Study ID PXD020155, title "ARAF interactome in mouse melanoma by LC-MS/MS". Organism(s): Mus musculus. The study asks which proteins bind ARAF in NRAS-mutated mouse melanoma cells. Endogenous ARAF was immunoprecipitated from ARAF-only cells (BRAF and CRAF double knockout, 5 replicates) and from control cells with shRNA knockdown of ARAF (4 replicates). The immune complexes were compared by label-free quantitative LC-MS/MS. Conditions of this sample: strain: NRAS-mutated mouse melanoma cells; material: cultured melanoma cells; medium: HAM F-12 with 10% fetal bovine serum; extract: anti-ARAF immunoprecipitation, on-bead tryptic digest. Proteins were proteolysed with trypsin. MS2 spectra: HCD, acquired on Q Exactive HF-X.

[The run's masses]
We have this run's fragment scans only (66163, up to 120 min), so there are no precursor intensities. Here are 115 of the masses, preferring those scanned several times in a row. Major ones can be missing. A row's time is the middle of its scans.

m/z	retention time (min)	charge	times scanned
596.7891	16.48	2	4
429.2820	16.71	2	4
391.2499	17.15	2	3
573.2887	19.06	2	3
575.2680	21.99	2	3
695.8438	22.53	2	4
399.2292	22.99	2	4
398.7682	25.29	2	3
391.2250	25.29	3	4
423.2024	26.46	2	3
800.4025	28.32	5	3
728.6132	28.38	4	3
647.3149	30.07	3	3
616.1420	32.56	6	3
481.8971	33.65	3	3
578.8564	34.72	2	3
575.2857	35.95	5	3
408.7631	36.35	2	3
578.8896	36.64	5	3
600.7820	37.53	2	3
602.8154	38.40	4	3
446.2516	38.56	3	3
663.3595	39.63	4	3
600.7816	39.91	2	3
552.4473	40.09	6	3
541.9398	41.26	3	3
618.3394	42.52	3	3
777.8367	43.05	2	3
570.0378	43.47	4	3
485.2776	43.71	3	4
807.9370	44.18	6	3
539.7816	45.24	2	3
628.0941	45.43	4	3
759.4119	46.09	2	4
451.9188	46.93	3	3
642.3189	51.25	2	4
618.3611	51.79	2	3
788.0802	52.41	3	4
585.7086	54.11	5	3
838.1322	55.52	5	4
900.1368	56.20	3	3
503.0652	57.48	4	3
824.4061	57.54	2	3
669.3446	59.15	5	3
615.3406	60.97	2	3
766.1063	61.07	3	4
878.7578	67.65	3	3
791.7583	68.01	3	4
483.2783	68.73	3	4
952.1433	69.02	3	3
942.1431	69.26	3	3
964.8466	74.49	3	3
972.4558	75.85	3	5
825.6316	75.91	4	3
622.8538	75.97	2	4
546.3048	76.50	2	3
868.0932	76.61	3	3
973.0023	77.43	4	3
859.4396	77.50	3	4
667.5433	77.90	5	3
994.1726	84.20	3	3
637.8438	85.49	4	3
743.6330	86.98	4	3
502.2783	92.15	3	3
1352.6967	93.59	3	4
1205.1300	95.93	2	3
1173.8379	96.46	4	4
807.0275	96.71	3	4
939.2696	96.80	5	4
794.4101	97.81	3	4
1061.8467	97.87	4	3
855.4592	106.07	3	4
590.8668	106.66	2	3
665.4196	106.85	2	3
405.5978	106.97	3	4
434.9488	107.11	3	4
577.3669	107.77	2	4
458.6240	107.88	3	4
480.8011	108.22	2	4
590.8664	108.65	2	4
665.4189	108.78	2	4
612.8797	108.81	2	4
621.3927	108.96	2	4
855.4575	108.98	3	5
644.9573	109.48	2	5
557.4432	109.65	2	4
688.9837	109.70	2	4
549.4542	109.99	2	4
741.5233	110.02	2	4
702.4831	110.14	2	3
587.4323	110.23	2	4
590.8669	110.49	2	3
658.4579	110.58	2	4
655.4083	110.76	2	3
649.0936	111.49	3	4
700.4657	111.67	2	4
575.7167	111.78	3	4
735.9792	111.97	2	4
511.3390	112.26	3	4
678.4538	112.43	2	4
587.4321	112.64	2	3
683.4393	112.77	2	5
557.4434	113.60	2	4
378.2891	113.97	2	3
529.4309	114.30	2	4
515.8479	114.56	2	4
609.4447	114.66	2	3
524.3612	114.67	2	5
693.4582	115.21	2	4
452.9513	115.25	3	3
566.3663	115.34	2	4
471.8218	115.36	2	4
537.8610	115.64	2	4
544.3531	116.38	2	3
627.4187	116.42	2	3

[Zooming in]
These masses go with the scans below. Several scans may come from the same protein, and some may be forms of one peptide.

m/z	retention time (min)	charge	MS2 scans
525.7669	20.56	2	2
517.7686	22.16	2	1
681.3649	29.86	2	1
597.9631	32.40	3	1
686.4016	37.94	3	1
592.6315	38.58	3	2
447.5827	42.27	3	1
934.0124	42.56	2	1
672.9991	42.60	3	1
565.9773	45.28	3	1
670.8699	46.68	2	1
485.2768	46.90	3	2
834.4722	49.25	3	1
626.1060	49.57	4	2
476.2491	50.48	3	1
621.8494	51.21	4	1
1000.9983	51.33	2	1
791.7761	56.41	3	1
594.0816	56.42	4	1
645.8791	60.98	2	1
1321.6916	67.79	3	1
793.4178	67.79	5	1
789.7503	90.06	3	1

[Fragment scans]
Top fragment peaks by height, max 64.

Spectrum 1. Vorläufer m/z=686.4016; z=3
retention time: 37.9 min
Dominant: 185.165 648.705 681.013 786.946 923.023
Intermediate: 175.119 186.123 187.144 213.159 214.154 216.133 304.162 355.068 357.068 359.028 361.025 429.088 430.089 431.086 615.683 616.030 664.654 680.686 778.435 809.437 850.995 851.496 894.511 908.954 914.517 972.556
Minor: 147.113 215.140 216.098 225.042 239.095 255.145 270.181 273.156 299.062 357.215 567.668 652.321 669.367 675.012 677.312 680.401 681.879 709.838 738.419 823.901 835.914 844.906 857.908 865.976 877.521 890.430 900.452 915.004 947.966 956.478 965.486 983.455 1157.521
Candidates, best first:
  IVGSKPLYVALAQRKEER (0.99)
From: Polyadenylate-binding protein (Pabpc4, A3KFU5)
Peak identities:
| m/z | ion |
|---|---|
| 786.946 | y13++ |
| 923.023 | y16++ |
| 185.165 | a2 |
| 648.705 | y17+++ |
| 304.162 | y2 |
| 615.683 | y16+++ |
| 213.159 | b2 |
| 851.496 | y14++ isotope |
| 972.556 | y17++ |
| 175.119 | y1 |
| 914.517 | y16-NH3++ |
| 216.133 | internal SK |
| 850.995 | y14++ |
| 894.511 | y15++ |
| 778.435 | y13-NH3++ |
| 255.145 | internal GSK-H2O |
| 273.156 | internal GSK |
| 270.181 | b3 |
| 738.419 | y12++ |
| 681.879 | y11++ |
| 680.401 | precursor-H2O+++ |
| 357.215 | b4 |
| 877.521 | b16++ |

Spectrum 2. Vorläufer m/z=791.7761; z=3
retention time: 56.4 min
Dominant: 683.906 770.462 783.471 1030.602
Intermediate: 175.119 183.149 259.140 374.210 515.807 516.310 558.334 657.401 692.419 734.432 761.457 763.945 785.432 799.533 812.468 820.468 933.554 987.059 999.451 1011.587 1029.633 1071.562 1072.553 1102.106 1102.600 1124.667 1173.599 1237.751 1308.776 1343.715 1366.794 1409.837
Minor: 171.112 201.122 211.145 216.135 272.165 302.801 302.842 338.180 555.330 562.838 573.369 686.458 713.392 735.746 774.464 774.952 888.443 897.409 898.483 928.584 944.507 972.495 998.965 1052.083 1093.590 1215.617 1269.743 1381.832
Candidates, best first:
  AVTEMNGRIVGSKPLYVALAQR (0.99)
From: Polyadenylate-binding protein (Pabpc4, A3KFU5)
Peak identities:
| m/z | ion |
|---|---|
| 1030.602 | y9 |
| 820.468 | y7 |
| 175.119 | y1 |
| 1343.715 | b13 |
| 1102.600 | y20++ isotope |
| 657.401 | y6 |
| 692.419 | y13-H2O++ |
| 558.334 | y5 |
| 1102.106 | y20++ |
| 374.210 | y3 |
| 516.310 | y9++ isotope |
| 987.059 | y18++ |
| 1071.562 | b10 |
| 515.807 | y9++ |
| 933.554 | y8 |
| 1215.617 | b12 |
| 171.112 | b2 |
| 1093.590 | y20-NH3++ |
| 972.495 | b9 |
| 272.165 | b3 |
Likely co-fragmented peptide: VTPTRTEIIILATR (2+, m/z 792.48): b2 201.122, y5 573.369, y6 686.458, y8 928.584, b9 1011.587, y9 1029.633, b10 1124.667, b11 1237.751, b13 1409.837

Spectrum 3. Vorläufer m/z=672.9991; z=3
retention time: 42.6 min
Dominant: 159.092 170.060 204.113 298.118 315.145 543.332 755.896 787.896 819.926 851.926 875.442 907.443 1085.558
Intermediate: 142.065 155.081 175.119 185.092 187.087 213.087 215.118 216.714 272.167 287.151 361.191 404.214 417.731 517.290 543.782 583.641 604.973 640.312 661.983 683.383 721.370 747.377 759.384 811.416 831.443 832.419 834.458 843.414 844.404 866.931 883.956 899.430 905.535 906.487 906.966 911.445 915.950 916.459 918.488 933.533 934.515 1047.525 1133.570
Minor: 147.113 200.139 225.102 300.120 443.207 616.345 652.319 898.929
Candidates, best first:
  WQQGGRPQGFQGM(ox)PSALR (0.90)
From: Polyadenylate-binding protein (Pabpc4, A3KFU5)
Peak identities:
| m/z | ion |
|---|---|
| 819.926 | y16-CH4SO++ |
| 159.092 | imm W |
| 851.926 | y16++ |
| 875.442 | y8 |
| 907.443 | y17-NH3++ |
| 787.896 | y15++ |
| 298.118 | b2-NH3 |
| 755.896 | y15-CH4SO++ |
| 543.332 | y5 |
| 315.145 | b2 |
| 916.459 | y17++ isotope |
| 883.956 | y17-CH4SO++ |
| 915.950 | y17++ |
| 747.377 | y7 |
| 843.414 | y16-NH3++ |
| 175.119 | y1 |
| 683.383 | y7-CH4SO |
| 185.092 | internal PS |
| 759.384 | y14++ |
| 906.966 | y17-H2O++ |
| 272.167 | y5++ |
| 287.151 | a2 |
| 443.207 | b3 |

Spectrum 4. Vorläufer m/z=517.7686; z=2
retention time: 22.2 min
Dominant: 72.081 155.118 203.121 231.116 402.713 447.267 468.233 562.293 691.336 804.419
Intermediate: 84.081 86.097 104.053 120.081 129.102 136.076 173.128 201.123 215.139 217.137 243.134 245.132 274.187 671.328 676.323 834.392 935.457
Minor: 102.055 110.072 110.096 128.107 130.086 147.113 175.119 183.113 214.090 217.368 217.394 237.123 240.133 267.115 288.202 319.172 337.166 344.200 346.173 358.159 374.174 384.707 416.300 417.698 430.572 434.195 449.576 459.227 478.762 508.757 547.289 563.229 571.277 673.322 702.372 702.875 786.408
Candidates, best first:
  VMLEDGRSK (0.99)
From: Polyadenylate-binding protein (Pabpc4, A3KFU5)
Peak identities:
| m/z | ion |
|---|---|
| 203.121 | a2 |
| 231.116 | b2 |
| 804.419 | y7 |
| 691.336 | y6 |
| 402.713 | y7++ |
| 468.233 | y8++ |
| 72.081 | imm V |
| 447.267 | y4 |
| 562.293 | y5 |
| 129.102 | y1-H2O |
| 217.137 | internal ML-CO |
| 86.097 | imm L/I |
| 935.457 | y8 |
| 84.081 | imm K-NH3 |
| 104.053 | imm M |
| 215.139 | internal LE-CO |
| 245.132 | internal ML |
| 243.134 | internal LE |
| 344.200 | b3 |
| 673.322 | y6-H2O |
| 147.113 | y1 |
| 346.173 | y6++ |
| 786.408 | y7-H2O |
| 130.086 | y1-NH3 |
| 374.174 | internal MLE |
| 459.227 | y8-H2O++ |
| 102.055 | imm E |
| 508.757 | precursor-H2O++ |
| 337.166 | y6-H2O++ |
| 358.159 | internal LED |

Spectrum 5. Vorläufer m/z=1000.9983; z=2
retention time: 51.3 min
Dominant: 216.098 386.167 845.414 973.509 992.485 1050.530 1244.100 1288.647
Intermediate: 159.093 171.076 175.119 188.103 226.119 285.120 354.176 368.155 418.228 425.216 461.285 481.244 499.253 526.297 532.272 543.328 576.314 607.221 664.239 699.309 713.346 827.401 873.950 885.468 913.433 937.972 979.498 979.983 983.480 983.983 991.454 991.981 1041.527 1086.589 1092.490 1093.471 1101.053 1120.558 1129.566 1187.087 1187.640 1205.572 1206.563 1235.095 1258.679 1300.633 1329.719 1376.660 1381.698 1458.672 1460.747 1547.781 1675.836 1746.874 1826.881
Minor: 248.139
Candidates, best first:
  WQQGGRPQGFQGMPSALR (0.60)
From: Polyadenylate-binding protein (Pabpc4, A3KFU5), if the peptide is right
Peak identities:
| m/z | ion |
|---|---|
| 992.485 | precursor-NH3++ |
| 1288.647 | y12 |
| 175.119 | y1 |
| 1458.672 | b13 |
| 713.346 | b6 |
| 543.328 | y5 |
| 1826.881 | b17 |
| 526.297 | y5-NH3 |
| 532.272 | y10++ |
| 159.093 | imm W |

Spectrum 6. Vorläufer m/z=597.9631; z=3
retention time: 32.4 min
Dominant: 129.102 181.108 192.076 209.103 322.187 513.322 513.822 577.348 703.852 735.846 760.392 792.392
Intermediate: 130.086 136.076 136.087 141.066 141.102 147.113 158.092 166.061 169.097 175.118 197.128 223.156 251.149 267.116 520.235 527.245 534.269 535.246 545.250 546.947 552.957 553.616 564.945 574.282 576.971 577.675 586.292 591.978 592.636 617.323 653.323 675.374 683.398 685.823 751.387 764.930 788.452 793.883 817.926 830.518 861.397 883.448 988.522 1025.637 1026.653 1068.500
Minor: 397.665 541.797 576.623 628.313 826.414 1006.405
Candidates, best first:
  AHLTNQYM(ox)QRVAGMR (0.55)
  AHLTNQYMQRVAGM(ox)R (0.35)
The doubt is over which residue is modified.
From: Polyadenylate-binding protein (Pabpc4, A3KFU5)
Peak identities (first sequence):
| m/z | ion |
|---|---|
| 760.392 | y13-CH4SO++ |
| 209.103 | b2 |
| 703.852 | y12-CH4SO++ |
| 792.392 | y13++ |
| 735.846 | y12++ |
| 322.187 | b3 |
| 181.108 | a2 |
| 574.282 | y14+++ |
| 136.076 | imm Y |
| 175.118 | y1 |
| 158.092 | y1-NH3 |

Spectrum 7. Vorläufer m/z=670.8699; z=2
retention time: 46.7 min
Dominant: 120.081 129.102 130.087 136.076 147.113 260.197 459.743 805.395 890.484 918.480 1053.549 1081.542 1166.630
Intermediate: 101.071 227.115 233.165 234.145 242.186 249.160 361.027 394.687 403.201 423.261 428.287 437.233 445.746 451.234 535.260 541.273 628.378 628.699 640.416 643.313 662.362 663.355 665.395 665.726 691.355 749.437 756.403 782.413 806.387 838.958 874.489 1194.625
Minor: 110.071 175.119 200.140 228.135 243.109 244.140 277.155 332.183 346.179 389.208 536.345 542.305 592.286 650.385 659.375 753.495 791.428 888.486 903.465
Candidates, best first:
  SRYQGVNLYIK (0.99)
From: Polyadenylate-binding protein (Pabpc4, A3KFU5)
Peak identities:
| m/z | ion |
|---|---|
| 136.076 | imm Y |
| 147.113 | y1 |
| 918.480 | b8 |
| 1081.542 | b9 |
| 805.395 | b7 |
| 129.102 | y1-H2O |
| 260.197 | y2 |
| 130.087 | y1-NH3 |
| 459.743 | b8++ |
| 1053.549 | a9 |
| 1166.630 | a10 |
| 890.484 | a8 |
| 403.201 | b7++ |
| 423.261 | y3 |
| 1194.625 | b10 |
| 691.355 | b6 |
| 227.115 | b2-NH3 |
| 249.160 | internal LY-CO |
| 662.362 | precursor-NH3++ |
| 451.234 | b8-NH3++ |
| 242.186 | y2-H2O |
| 101.071 | imm Q |
| 535.260 | b4 |
| 394.687 | b7-NH3++ |
| 663.355 | a6 |
| 541.273 | b9++ |
| 277.155 | internal LY |
| 244.140 | b2 |
| 536.345 | y4 |
| 228.135 | internal NL |
| 650.385 | y5 |
| 592.286 | b5 |
| 346.179 | b6++ |
| 200.140 | internal NL-CO |

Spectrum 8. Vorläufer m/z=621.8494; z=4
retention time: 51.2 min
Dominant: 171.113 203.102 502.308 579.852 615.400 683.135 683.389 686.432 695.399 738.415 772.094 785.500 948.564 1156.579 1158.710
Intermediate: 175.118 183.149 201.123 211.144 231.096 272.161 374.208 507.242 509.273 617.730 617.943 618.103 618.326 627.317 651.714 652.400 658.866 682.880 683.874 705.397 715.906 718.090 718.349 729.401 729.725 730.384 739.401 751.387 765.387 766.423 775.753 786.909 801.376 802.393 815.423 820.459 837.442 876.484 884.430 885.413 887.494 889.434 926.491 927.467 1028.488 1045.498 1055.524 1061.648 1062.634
Candidates, best first:
  AVTEMN(-nh3)GRIVGSKPLYVALAQRK (0.60)
From: Polyadenylate-binding protein (Pabpc4, A3KFU5), if the peptide is right
Peak identities:
| m/z | ion |
|---|---|
| 772.094 | y21+++ |
| 686.432 | y6 |
| 695.399 | y19+++ |
| 579.852 | y10++ |
| 785.500 | y7 |
| 948.564 | y8 |
| 171.113 | b2 |
| 738.415 | y20+++ |
| 615.400 | y5 |
| 502.308 | y4 |
| 1158.710 | y10 |
| 203.102 | internal TE-CO |
| 231.096 | internal TE |
| 926.491 | b18-H2O++ |
| 183.149 | internal PL-CO |
| 374.208 | internal PLY |
| 211.144 | internal PL |
| 1061.648 | y9 |
| 651.714 | y18+++ |
| 272.161 | b3 |
| 201.123 | internal VT |

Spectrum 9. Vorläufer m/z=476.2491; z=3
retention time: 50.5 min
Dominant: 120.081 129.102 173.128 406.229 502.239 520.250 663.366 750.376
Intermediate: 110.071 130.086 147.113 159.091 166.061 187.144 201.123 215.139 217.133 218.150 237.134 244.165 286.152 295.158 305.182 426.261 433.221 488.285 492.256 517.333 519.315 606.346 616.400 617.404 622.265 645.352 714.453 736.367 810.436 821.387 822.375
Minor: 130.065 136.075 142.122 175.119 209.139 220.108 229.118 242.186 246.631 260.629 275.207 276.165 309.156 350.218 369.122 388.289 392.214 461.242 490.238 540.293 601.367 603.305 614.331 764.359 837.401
Candidates, best first:
  REFSPFGSITSAK (0.99)
From: Polyadenylate-binding protein (Pabpc4, A3KFU5)
Peak identities:
| m/z | ion |
|---|---|
| 520.250 | b4 |
| 663.366 | y7 |
| 502.239 | b4-H2O |
| 129.102 | y1-H2O |
| 406.229 | y4 |
| 120.081 | imm F |
| 147.113 | y1 |
| 201.123 | y2-NH3 |
| 305.182 | y3 |
| 810.436 | y8 |
| 492.256 | a4 |
| 433.221 | b3 |
| 606.346 | y6 |
| 130.086 | y1-NH3 |
| 187.144 | internal IT-CO |
| 519.315 | y5 |
| 218.150 | y2 |
| 286.152 | b2 |
| 645.352 | y7-H2O |
| 215.139 | internal IT |
| 821.387 | b7 |
| 309.156 | b5++ |
| 260.629 | b4++ |
Likely co-fragmented peptide: VHILPFPK (2+, m/z 475.79): b2 237.134, y2 244.165, b3 350.218, y4 488.285, y5 601.367, y6 714.453

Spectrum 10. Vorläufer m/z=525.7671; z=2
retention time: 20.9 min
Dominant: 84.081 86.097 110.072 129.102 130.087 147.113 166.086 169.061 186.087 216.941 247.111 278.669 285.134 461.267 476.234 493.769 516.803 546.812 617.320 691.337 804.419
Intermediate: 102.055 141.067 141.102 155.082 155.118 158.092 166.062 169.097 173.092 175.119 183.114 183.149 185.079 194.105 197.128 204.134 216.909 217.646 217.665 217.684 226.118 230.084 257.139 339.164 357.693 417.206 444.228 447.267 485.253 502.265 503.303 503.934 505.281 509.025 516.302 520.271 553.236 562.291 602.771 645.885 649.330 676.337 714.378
Relative to scan 4, the neutral mass is about 16.00 Da heavier. Recurring here: scan 4's y1, y4, y5, y6 and y7. Moved by the same mass, divided by the ion's charge: scan 4's b2 to 247.111, y8++ to 476.234.
Candidates, best first:
  VM(ox)LEDGRSK (0.99)
From: Polyadenylate-binding protein (Pabpc4, A3KFU5)
Peak identities:
| m/z | ion |
|---|---|
| 129.102 | y1-H2O |
| 84.081 | imm K-NH3 |
| 247.111 | b2 |
| 476.234 | y8++ |
| 147.113 | y1 |
| 804.419 | y7 |
| 493.769 | precursor-CH4SO++ |
| 130.087 | y1-NH3 |
| 691.337 | y6 |
| 86.097 | imm L/I |
| 447.267 | y4 |
| 562.291 | y5 |
| 183.114 | b2-CH4SO |
| 102.055 | imm E |

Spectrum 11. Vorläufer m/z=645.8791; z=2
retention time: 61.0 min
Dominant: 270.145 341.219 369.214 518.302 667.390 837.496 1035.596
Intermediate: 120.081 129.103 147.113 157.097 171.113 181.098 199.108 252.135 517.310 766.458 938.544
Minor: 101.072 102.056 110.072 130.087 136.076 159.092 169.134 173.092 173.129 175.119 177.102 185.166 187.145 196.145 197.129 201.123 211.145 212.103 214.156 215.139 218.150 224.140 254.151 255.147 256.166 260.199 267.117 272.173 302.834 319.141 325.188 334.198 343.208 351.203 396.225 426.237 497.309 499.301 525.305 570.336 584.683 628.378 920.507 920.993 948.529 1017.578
Candidates, best first:
  VGVPTAVPNLAPR (0.99)
From: Polyadenylate-binding protein (Pabpc4, A3KFU5)
Peak identities:
| m/z | ion |
|---|---|
| 667.390 | y6 |
| 1035.596 | y10 |
| 270.145 | internal PTA |
| 518.302 | y10++ |
| 837.496 | y8 |
| 369.214 | internal VPTA |
| 938.544 | y9 |
| 766.458 | y7 |
| 252.135 | internal PTA-H2O |
| 199.108 | internal PT |
| 129.103 | a2 |
| 171.113 | internal AV |
| 157.097 | b2 |
| 181.098 | internal PT-H2O |
| 334.198 | y6++ |
| 272.173 | y2 |
| 197.129 | internal VP |
| 525.305 | b6 |
| 256.166 | b3 |
| 343.208 | y3 |
| 175.119 | y1 |
| 169.134 | internal VP-CO |
| 325.188 | internal PNL |
| 254.151 | internal GVP |
| 255.147 | y2-NH3 |
| 396.225 | internal PNLA |
| 497.309 | a6 |
| 1017.578 | y10-H2O |
| 212.103 | internal PN |
| 570.336 | y5 |
| 173.092 | internal TA |

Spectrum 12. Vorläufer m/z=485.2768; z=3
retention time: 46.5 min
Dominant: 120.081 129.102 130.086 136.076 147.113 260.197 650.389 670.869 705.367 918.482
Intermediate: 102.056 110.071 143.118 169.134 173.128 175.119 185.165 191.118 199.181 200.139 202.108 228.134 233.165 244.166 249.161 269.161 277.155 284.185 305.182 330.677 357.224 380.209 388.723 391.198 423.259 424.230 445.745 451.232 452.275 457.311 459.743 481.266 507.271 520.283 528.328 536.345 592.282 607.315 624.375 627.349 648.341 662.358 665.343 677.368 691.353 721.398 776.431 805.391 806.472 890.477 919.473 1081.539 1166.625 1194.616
Against scan 7, the neutral mass is about 113.08 Da heavier. Shared peaks include scan 7's y1, y2, y3, y4 and y5. Shifted by that mass, divided by the ion's charge: scan 7's b2 to 357.224 (b3 here), b4 to 648.341 (b5 here), b5 to 705.367 (b6 here), b7 to 918.482 (b8 here), b7++ to 459.743 (b8++ here).
Candidates, best first:
  ISRYQGVNLYIK (0.99)
From: Polyadenylate-binding protein (Pabpc4, A3KFU5)
Peak identities:
| m/z | ion |
|---|---|
| 670.869 | y11++ |
| 129.102 | y1-H2O |
| 136.076 | imm Y |
| 147.113 | y1 |
| 705.367 | b6 |
| 650.389 | y5 |
| 260.197 | y2 |
| 130.086 | y1-NH3 |
| 918.482 | b8 |
| 662.358 | y11-NH3++ |
| 200.139 | internal NL-CO |
| 391.198 | internal NLY |
| 423.259 | y3 |
| 228.134 | internal NL |
| 249.161 | internal LY-CO |
| 173.128 | a2 |
| 677.368 | a6 |
| 536.345 | y4 |
| 459.743 | b8++ |
| 357.224 | b3 |
| 1194.616 | b10 |
| 806.472 | y7 |
| 627.349 | y10++ |
| 648.341 | b5 |
| 277.155 | internal LY |
| 1166.625 | a10 |
| 520.283 | b4 |
| 890.477 | a8 |
| 451.232 | b8-NH3++ |

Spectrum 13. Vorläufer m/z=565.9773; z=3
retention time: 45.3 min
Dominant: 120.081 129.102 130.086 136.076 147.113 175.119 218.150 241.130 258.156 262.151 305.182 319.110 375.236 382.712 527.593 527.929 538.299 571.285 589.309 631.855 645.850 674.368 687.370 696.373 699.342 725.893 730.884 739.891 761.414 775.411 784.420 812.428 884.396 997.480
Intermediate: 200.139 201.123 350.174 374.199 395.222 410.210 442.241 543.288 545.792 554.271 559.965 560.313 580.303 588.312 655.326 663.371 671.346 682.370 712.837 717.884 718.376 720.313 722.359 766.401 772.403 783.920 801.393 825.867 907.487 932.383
Compared with scan 9, the neutral mass is about 269.18 Da heavier. Shared peaks include that scan's y1, y2, y3 and y7. Shifted by that mass, divided by the ion's charge: scan 9's b4++ to 395.222 (b6++ here).
Candidates, best first:
  LRREFSPFGSITSAK (0.99)
From: Polyadenylate-binding protein (Pabpc4, A3KFU5)
Peak identities:
| m/z | ion |
|---|---|
| 129.102 | y1-H2O |
| 589.309 | b10++ |
| 147.113 | y1 |
| 130.086 | y1-NH3 |
| 730.884 | b13-H2O++ |
| 775.411 | b14++ |
| 739.891 | b13++ |
| 645.850 | b11++ |
| 687.370 | b12-H2O++ |
| 218.150 | y2 |
| 696.373 | b12++ |
| 120.081 | imm F |
| 305.182 | y3 |
| 580.303 | b10-H2O++ |
| 663.371 | y7 |
| 772.403 | b6-NH3 |
| 907.487 | y9 |
| 200.139 | y2-H2O |
| 545.792 | b9++ |
| 395.222 | b6++ |
| 766.401 | b14-H2O++ |
| 201.123 | y2-NH3 |

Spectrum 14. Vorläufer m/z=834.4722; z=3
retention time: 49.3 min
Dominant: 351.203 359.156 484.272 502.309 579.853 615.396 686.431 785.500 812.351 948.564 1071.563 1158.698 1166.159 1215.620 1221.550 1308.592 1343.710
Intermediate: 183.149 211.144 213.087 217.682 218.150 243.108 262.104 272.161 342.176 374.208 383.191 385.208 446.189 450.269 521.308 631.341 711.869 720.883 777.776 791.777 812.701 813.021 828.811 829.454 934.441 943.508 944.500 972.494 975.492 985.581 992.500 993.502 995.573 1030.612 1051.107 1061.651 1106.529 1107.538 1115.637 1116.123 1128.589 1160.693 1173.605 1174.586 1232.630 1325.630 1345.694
Compared with scan 2, the neutral mass is about 128.09 Da heavier. Recurring here: scan 2's b3, b9, b10, b12 and b13. Moved by the same mass: that scan's y3 to 502.309 (y4 here), y5 to 686.431 (y6 here), y6 to 785.500 (y7 here), y7 to 948.564 (y8 here), y8 to 1061.651 (y9 here).
Candidates, best first:
  AVTEMNGRIVGSKPLYVALAQRK (0.99)
From: Polyadenylate-binding protein (Pabpc4, A3KFU5)
Peak identities:
| m/z | ion |
|---|---|
| 1158.698 | y10 |
| 1343.710 | b13 |
| 579.853 | y10++ |
| 948.564 | y8 |
| 785.500 | y7 |
| 686.431 | y6 |
| 1071.563 | b10 |
| 1166.159 | y21++ |
| 1215.620 | b12 |
| 615.396 | y5 |
| 502.309 | y4 |
| 1061.651 | y9 |
| 777.776 | y21+++ |
| 374.208 | internal PLY |
| 1051.107 | y19++ |
| 1128.589 | b11 |
| 720.883 | b14++ |
| 211.144 | internal PL |
| 183.149 | internal PL-CO |
| 972.494 | b9 |
| 1115.637 | y20++ |
| 985.581 | y18++ |
| 272.161 | b3 |
| 383.191 | b4-H2O |
| 944.500 | a9 |

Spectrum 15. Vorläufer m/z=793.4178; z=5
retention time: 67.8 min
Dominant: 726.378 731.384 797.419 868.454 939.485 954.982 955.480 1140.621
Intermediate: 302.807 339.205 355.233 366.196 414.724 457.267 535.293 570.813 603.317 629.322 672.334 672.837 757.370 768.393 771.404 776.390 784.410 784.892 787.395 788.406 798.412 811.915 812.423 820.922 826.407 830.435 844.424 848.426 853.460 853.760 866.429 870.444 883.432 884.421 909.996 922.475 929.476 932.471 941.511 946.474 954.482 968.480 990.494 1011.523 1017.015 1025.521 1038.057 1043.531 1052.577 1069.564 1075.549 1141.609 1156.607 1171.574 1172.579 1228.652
Candidates, best first:
  SPHPAIQPLQAPQPAVHVQGQEPLTASMLAAAPPQEQK (0.90)
From: Polyadenylate-binding protein (Pabpc4, A3KFU5)
Peak identities:
| m/z | ion |
|---|---|
| 726.378 | y6 |
| 955.480 | y18++ |
| 731.384 | b7 |
| 797.419 | y7 |
| 868.454 | y8 |
| 939.485 | y9 |
| 1140.621 | b11 |
| 941.511 | b9 |
| 946.474 | y18-H2O++ |
| 570.813 | b11++ |
| 414.724 | b8++ |
| 535.293 | b10++ |
| 339.205 | internal IQP |
| 629.322 | y5 |
| 1069.564 | b10 |
| 922.475 | y9-NH3 |
| 603.317 | b6 |
| 366.196 | b7++ |
| 1052.577 | y10 |

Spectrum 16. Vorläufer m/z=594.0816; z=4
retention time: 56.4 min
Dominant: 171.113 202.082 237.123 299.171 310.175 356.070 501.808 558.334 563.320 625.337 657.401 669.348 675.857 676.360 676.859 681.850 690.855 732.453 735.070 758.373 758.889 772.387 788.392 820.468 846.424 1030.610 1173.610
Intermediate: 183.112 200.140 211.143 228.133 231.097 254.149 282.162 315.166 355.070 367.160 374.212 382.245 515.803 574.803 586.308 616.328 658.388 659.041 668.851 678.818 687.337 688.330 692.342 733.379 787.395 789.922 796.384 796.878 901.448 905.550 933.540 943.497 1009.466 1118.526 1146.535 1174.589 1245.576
The same neutral mass as scan 2, in a different charge state and at about the same time. The peaks in common include scan 2's b2, y3, y5, y6, y7, y8, y9 and y9++.
Candidates, best first:
  AVTEMNGRIVGSKPLYVALAQR (0.90)
From: Polyadenylate-binding protein (Pabpc4, A3KFU5)
Peak identities:
| m/z | ion |
|---|---|
| 1030.610 | y9 |
| 820.468 | y7 |
| 558.334 | y5 |
| 171.113 | b2 |
| 657.401 | y6 |
| 735.070 | y20+++ |
| 374.212 | y3 |
| 515.803 | y9++ |
| 254.149 | b3-H2O |
| 933.540 | y8 |

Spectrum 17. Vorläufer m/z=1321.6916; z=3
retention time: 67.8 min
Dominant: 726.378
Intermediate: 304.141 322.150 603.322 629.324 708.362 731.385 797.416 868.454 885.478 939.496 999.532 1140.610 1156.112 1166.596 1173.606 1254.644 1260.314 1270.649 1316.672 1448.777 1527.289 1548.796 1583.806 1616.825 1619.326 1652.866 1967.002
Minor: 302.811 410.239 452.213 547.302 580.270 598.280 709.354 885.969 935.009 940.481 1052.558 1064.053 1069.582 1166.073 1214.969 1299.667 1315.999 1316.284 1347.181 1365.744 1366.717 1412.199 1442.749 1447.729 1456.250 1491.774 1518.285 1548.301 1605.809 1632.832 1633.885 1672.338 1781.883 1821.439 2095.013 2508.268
Same neutral mass as scan 15, in a different charge state and at about the same time. Recurring here: that scan's b10, b11, y5, y6, y7, y8, y9 and y10.
Candidates, best first:
  SPHPAIQPLQAPQPAVHVQGQEPLTASMLAAAPPQEQK (0.99)
From: Polyadenylate-binding protein (Pabpc4, A3KFU5)
Peak identities:
| m/z | ion |
|---|---|
| 726.378 | y6 |
| 797.416 | y7 |
| 1619.326 | b32++ |
| 1652.866 | y16 |
| 322.150 | b3 |
| 731.385 | b7 |
| 868.454 | y8 |
| 1156.112 | b22++ |
| 1616.825 | y31++ |
| 939.496 | y9 |
| 1140.610 | b11 |
| 1548.796 | b30++ isotope |
| 629.324 | y5 |
| 885.478 | b17++ |
| 603.322 | b6 |
| 304.141 | b3-H2O |
| 1270.649 | y12 |
| 1967.002 | y19 |
| 708.362 | y6-H2O |
| 1583.806 | b31++ |
| 1166.596 | y11-NH3 |
| 1069.582 | b10 |
| 1821.439 | y35++ |
| 709.354 | y6-NH3 |
| 1442.749 | y14 |
| 1365.744 | b13 |
| 2095.013 | y20 |
| 452.213 | internal PPQE |
| 935.009 | b18++ |
| 1299.667 | y25++ |
| 1447.729 | y28++ |
| 1781.883 | y17 |
| 1412.199 | y27++ |
| 580.270 | internal PPQEQ |
| 1672.338 | y32-NH3++ |
| 1315.999 | precursor-NH3+++ |
| 1548.301 | b30++ |
| 1052.558 | y10 |
| 410.239 | internal PAIQ |
| 1166.073 | y22++ |
| 1456.250 | b28++ |

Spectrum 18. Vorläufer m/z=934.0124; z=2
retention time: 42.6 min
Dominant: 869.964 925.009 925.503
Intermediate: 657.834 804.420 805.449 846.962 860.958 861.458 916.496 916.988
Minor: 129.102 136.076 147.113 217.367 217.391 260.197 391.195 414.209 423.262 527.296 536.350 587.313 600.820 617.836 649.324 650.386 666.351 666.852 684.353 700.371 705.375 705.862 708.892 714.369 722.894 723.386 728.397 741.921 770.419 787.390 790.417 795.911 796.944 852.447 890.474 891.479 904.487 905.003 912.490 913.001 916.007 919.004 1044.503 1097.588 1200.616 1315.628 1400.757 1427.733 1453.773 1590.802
Relative to scan 12, the neutral mass is about 413.20 Da heavier. Shared peaks include scan 12's y1, y2, y3, y4 and y5. Shifted by that mass, divided by the ion's charge: scan 12's b3 to 770.419 (b6 here), b8++ to 666.351 (b11++ here).
Candidates, best first:
  QERISRYQGVNLYIK (0.99)
From: Polyadenylate-binding protein (Pabpc4, A3KFU5)
Peak identities:
| m/z | ion |
|---|---|
| 925.503 | precursor-NH3++ |
| 925.009 | precursor-H2O++ |
| 861.458 | y14-NH3++ |
| 860.958 | b14++ |
| 805.449 | y13++ |
| 804.420 | b13++ |
| 657.834 | b11-NH3++ |
| 714.369 | b12-NH3++ |
| 1097.588 | y9 |
| 260.197 | y2 |
| 129.102 | y1-H2O |
| 666.852 | b11++ isotope |
| 722.894 | b12++ |
| 147.113 | y1 |
| 423.262 | y3 |
| 1590.802 | b13-NH3 |
| 414.209 | b3 |
| 136.076 | imm Y |
| 1200.616 | b10-NH3 |
| 770.419 | b6 |
| 796.944 | y13-NH3++ |
| 852.447 | b14-NH3++ |
| 666.351 | b11++ |
| 795.911 | b13-NH3++ |
| 650.386 | y5 |
| 1044.503 | b8-NH3 |
| 600.820 | b10-NH3++ |
| 527.296 | b4 |
| 536.350 | y4 |
| 1427.733 | b12-NH3 |
| 391.195 | internal NLY |

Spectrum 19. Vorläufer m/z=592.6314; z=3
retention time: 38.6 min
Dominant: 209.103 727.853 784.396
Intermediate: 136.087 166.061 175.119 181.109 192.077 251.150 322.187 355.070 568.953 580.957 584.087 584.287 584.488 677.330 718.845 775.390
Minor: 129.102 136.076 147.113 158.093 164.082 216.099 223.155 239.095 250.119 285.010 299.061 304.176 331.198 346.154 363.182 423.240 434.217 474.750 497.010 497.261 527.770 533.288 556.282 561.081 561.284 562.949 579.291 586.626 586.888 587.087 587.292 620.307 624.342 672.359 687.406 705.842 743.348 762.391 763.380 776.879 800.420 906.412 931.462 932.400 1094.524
Candidates, best first:
  AHLTNQYMQRVAGMR (0.99)
From: Polyadenylate-binding protein (Pabpc4, A3KFU5)
Peak identities:
| m/z | ion |
|---|---|
| 784.396 | y13++ |
| 727.853 | y12++ |
| 209.103 | b2 |
| 568.953 | y14+++ |
| 181.109 | a2 |
| 322.187 | b3 |
| 677.330 | y11++ |
| 775.390 | y13-H2O++ |
| 175.119 | y1 |
| 251.150 | internal HL |
| 718.845 | y12-H2O++ |
| 223.155 | internal HL-CO |
| 931.462 | y8-NH3 |
| 620.307 | y10++ |
| 136.076 | imm Y |
| 556.282 | y9++ |
| 800.420 | y7-NH3 |
| 1094.524 | y9-NH3 |
| 434.217 | y4 |
| 533.288 | y5 |
| 586.626 | precursor-H2O+++ |
| 304.176 | b3-H2O |
| 216.099 | internal TN |
| 672.359 | y6-NH3 |
| 363.182 | y3 |
| 158.093 | y1-NH3 |
| 474.750 | y8++ |
| 346.154 | y3-NH3 |
| 423.240 | b4 |

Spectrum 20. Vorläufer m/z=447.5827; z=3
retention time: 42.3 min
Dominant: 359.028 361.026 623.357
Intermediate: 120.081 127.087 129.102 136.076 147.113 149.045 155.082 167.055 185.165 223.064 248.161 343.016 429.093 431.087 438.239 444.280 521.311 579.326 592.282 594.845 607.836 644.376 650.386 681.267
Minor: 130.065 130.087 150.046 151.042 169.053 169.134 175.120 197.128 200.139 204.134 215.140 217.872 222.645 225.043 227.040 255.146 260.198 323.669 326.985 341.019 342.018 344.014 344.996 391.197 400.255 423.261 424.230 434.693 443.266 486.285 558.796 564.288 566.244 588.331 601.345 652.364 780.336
Same neutral mass as scan 7, in a different charge state, but 4 min earlier. The peaks in common include that scan's b5, y1, y2, y3 and y5.
Candidates, best first:
  SRYQGVNLYIK (0.75)
From: Polyadenylate-binding protein (Pabpc4, A3KFU5), if the peptide is right
Peak identities:
| m/z | ion |
|---|---|
| 592.282 | b5 |
| 129.102 | y1-H2O |
| 136.076 | imm Y |
| 147.113 | y1 |
| 650.386 | y5 |
| 423.261 | y3 |
| 130.087 | y1-NH3 |
| 260.198 | y2 |
| 564.288 | a5 |

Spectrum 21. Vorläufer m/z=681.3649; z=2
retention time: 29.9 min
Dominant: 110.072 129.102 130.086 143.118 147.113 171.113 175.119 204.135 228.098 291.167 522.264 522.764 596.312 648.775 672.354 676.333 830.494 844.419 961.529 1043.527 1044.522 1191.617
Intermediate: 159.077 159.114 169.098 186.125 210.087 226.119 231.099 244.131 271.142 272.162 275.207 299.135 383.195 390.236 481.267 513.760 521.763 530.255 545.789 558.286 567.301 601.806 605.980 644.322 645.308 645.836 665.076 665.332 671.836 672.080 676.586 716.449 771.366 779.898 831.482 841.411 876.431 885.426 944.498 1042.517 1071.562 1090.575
Against scan 2, the neutral mass is about 1011.59 Da lighter. Shared peaks include scan 2's b2, b3 and b10. Moved by the same mass, divided by the ion's charge: scan 2's y18++ to 481.267 (y9++ here), y20++ to 596.312 (y11++ here).
Candidates, best first:
  AVTEMNGRIVGSK (0.95)
From: Polyadenylate-binding protein (Pabpc4, A3KFU5)
Peak identities:
| m/z | ion |
|---|---|
| 129.102 | y1-H2O |
| 596.312 | y11++ |
| 143.118 | a2 |
| 147.113 | y1 |
| 171.113 | b2 |
| 1191.617 | y11 |
| 291.167 | y3 |
| 961.529 | y9 |
| 830.494 | y8 |
| 672.354 | precursor-H2O++ |
| 130.086 | y1-NH3 |
| 1090.575 | y10 |
| 390.236 | y4 |
| 944.498 | y9-NH3 |
| 1071.562 | b10 |
| 226.119 | internal VGS-H2O |
| 244.131 | internal VGS |
| 272.162 | b3 |
| 716.449 | y7 |
| 481.267 | y9++ |
| 545.789 | y10++ |
| 383.195 | b4-H2O |
| 841.411 | b8-H2O |

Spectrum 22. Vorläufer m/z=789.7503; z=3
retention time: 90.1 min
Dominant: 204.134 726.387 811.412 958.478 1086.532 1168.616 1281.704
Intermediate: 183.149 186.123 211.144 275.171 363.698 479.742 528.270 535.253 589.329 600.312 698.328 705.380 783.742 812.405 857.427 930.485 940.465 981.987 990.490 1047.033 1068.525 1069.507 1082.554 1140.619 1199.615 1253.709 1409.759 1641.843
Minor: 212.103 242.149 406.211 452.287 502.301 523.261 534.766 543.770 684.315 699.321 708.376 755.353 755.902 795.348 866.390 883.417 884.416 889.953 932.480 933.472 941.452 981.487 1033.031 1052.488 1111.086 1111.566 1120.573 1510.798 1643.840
Candidates, best first:
  (pyro)-QMLGERLFPLIQTMHSNLAGK (0.99)
From: Polyadenylate-binding protein (Pabpc4, A3KFU5)
Peak identities:
| m/z | ion |
|---|---|
| 958.478 | b8 |
| 1168.616 | b10 |
| 1281.704 | b11 |
| 726.387 | y7 |
| 204.134 | y2 |
| 811.412 | b7 |
| 1086.532 | y10 |
| 857.427 | y8 |
| 589.329 | y6 |
| 1069.507 | y10-NH3 |
| 990.490 | b17++ |
| 1140.619 | a10 |
| 479.742 | b8++ |
| 698.328 | b6 |
| 275.171 | y3 |
| 1409.759 | b12 |
| 1199.615 | y11 |
| 1253.709 | a11 |
| 528.270 | b9++ |
| 1047.033 | b18++ |
| 1082.554 | b19++ |
| 363.698 | y7++ |
| 183.149 | internal PL-CO |
| 930.485 | a8 |
| 981.987 | b17-NH3++ |
| 1641.843 | b14 |
| 940.465 | b8-H2O |
| 211.144 | internal PL |
| 535.253 | y10-NH3++ |
| 1068.525 | y10-H2O |
| 186.123 | y2-H2O |
| 600.312 | y11++ |
| 705.380 | b12++ |
| 783.742 | precursor-H2O+++ |
| 534.766 | y10-H2O++ |
| 941.452 | b8-NH3 |
| 981.487 | b17-H2O++ |
| 1510.798 | b13 |
| 242.149 | internal IQ |
| 889.953 | b15++ |
| 543.770 | y10++ |
| 502.301 | y5 |
| 933.472 | b16++ |
| 452.287 | internal PLIQ |
| 755.902 | b13++ |
| 406.211 | b7++ |
| 708.376 | y7-H2O |

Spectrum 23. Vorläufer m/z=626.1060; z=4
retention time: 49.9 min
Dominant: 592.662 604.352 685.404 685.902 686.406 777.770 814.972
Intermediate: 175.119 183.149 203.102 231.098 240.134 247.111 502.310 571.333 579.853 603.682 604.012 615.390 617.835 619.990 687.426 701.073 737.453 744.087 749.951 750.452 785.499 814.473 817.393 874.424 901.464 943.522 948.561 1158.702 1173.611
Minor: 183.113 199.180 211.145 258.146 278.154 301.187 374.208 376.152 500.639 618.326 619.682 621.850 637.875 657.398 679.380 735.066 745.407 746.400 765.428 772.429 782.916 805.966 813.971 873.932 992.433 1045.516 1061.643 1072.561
Same neutral mass as scan 14, at another charge. The peaks in common include scan 14's y4, y5, y7, y8, y9, y10, y10++ and y21+++.
Candidates, best first:
  AVTEMNGRIVGSKPLYVALAQRK (0.99)
From: Polyadenylate-binding protein (Pabpc4, A3KFU5)
Peak identities:
| m/z | ion |
|---|---|
| 777.770 | y21+++ |
| 579.853 | y10++ |
| 1158.702 | y10 |
| 785.499 | y7 |
| 948.561 | y8 |
| 615.390 | y5 |
| 701.073 | y19+++ |
| 744.087 | y20+++ |
| 502.310 | y4 |
| 374.208 | internal PLY |
| 621.850 | precursor-NH3++++ |
| 657.398 | y18+++ |
| 1061.643 | y9 |

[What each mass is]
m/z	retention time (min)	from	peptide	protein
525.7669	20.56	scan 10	VM(ox)LEDGRSK	Pabpc4
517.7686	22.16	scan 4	VMLEDGRSK	Pabpc4
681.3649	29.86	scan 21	AVTEMNGRIVGSK	Pabpc4
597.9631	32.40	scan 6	AHLTNQYM(ox)QRVAGMR (site uncertain)	Pabpc4
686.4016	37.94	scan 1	IVGSKPLYVALAQRKEER	Pabpc4
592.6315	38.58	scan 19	AHLTNQYMQRVAGMR	Pabpc4
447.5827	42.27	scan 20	SRYQGVNLYIK (uncertain)	Pabpc4, if the peptide is right
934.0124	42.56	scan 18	QERISRYQGVNLYIK	Pabpc4
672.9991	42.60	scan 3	WQQGGRPQGFQGM(ox)PSALR	Pabpc4
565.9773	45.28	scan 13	LRREFSPFGSITSAK	Pabpc4
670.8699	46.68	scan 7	SRYQGVNLYIK	Pabpc4
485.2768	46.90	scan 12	ISRYQGVNLYIK	Pabpc4
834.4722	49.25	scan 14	AVTEMNGRIVGSKPLYVALAQRK	Pabpc4
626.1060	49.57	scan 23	AVTEMNGRIVGSKPLYVALAQRK	Pabpc4
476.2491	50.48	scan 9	REFSPFGSITSAK	Pabpc4
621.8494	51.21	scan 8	AVTEMN(-nh3)GRIVGSKPLYVALAQRK (uncertain)	Pabpc4, if the peptide is right
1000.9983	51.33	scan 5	WQQGGRPQGFQGMPSALR (uncertain)	Pabpc4, if the peptide is right
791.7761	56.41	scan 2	AVTEMNGRIVGSKPLYVALAQR	Pabpc4
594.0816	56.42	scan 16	AVTEMNGRIVGSKPLYVALAQR	Pabpc4
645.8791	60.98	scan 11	VGVPTAVPNLAPR	Pabpc4
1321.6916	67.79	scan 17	SPHPAIQPLQAPQPAVHVQGQEPLTASMLAAAPPQEQK	Pabpc4
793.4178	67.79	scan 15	SPHPAIQPLQAPQPAVHVQGQEPLTASMLAAAPPQEQK	Pabpc4
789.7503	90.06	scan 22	(pyro)-QMLGERLFPLIQTMHSNLAGK	Pabpc4

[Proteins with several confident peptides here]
- Scans 1, 2, 3, 4, 6, 7, 9, 10, 11, 12, 13, 14, 15, 16, 17, 18, 19, 21, 22 and 23: 15 peptides of Polyadenylate-binding protein (Pabpc4, A3KFU5). These scans cover residues 285-299, 310-333, 349-374, 376-390, 437-454, 484-496 and 518-576 of its 631 residues. Scans 5, 8 and 20 may belong here too.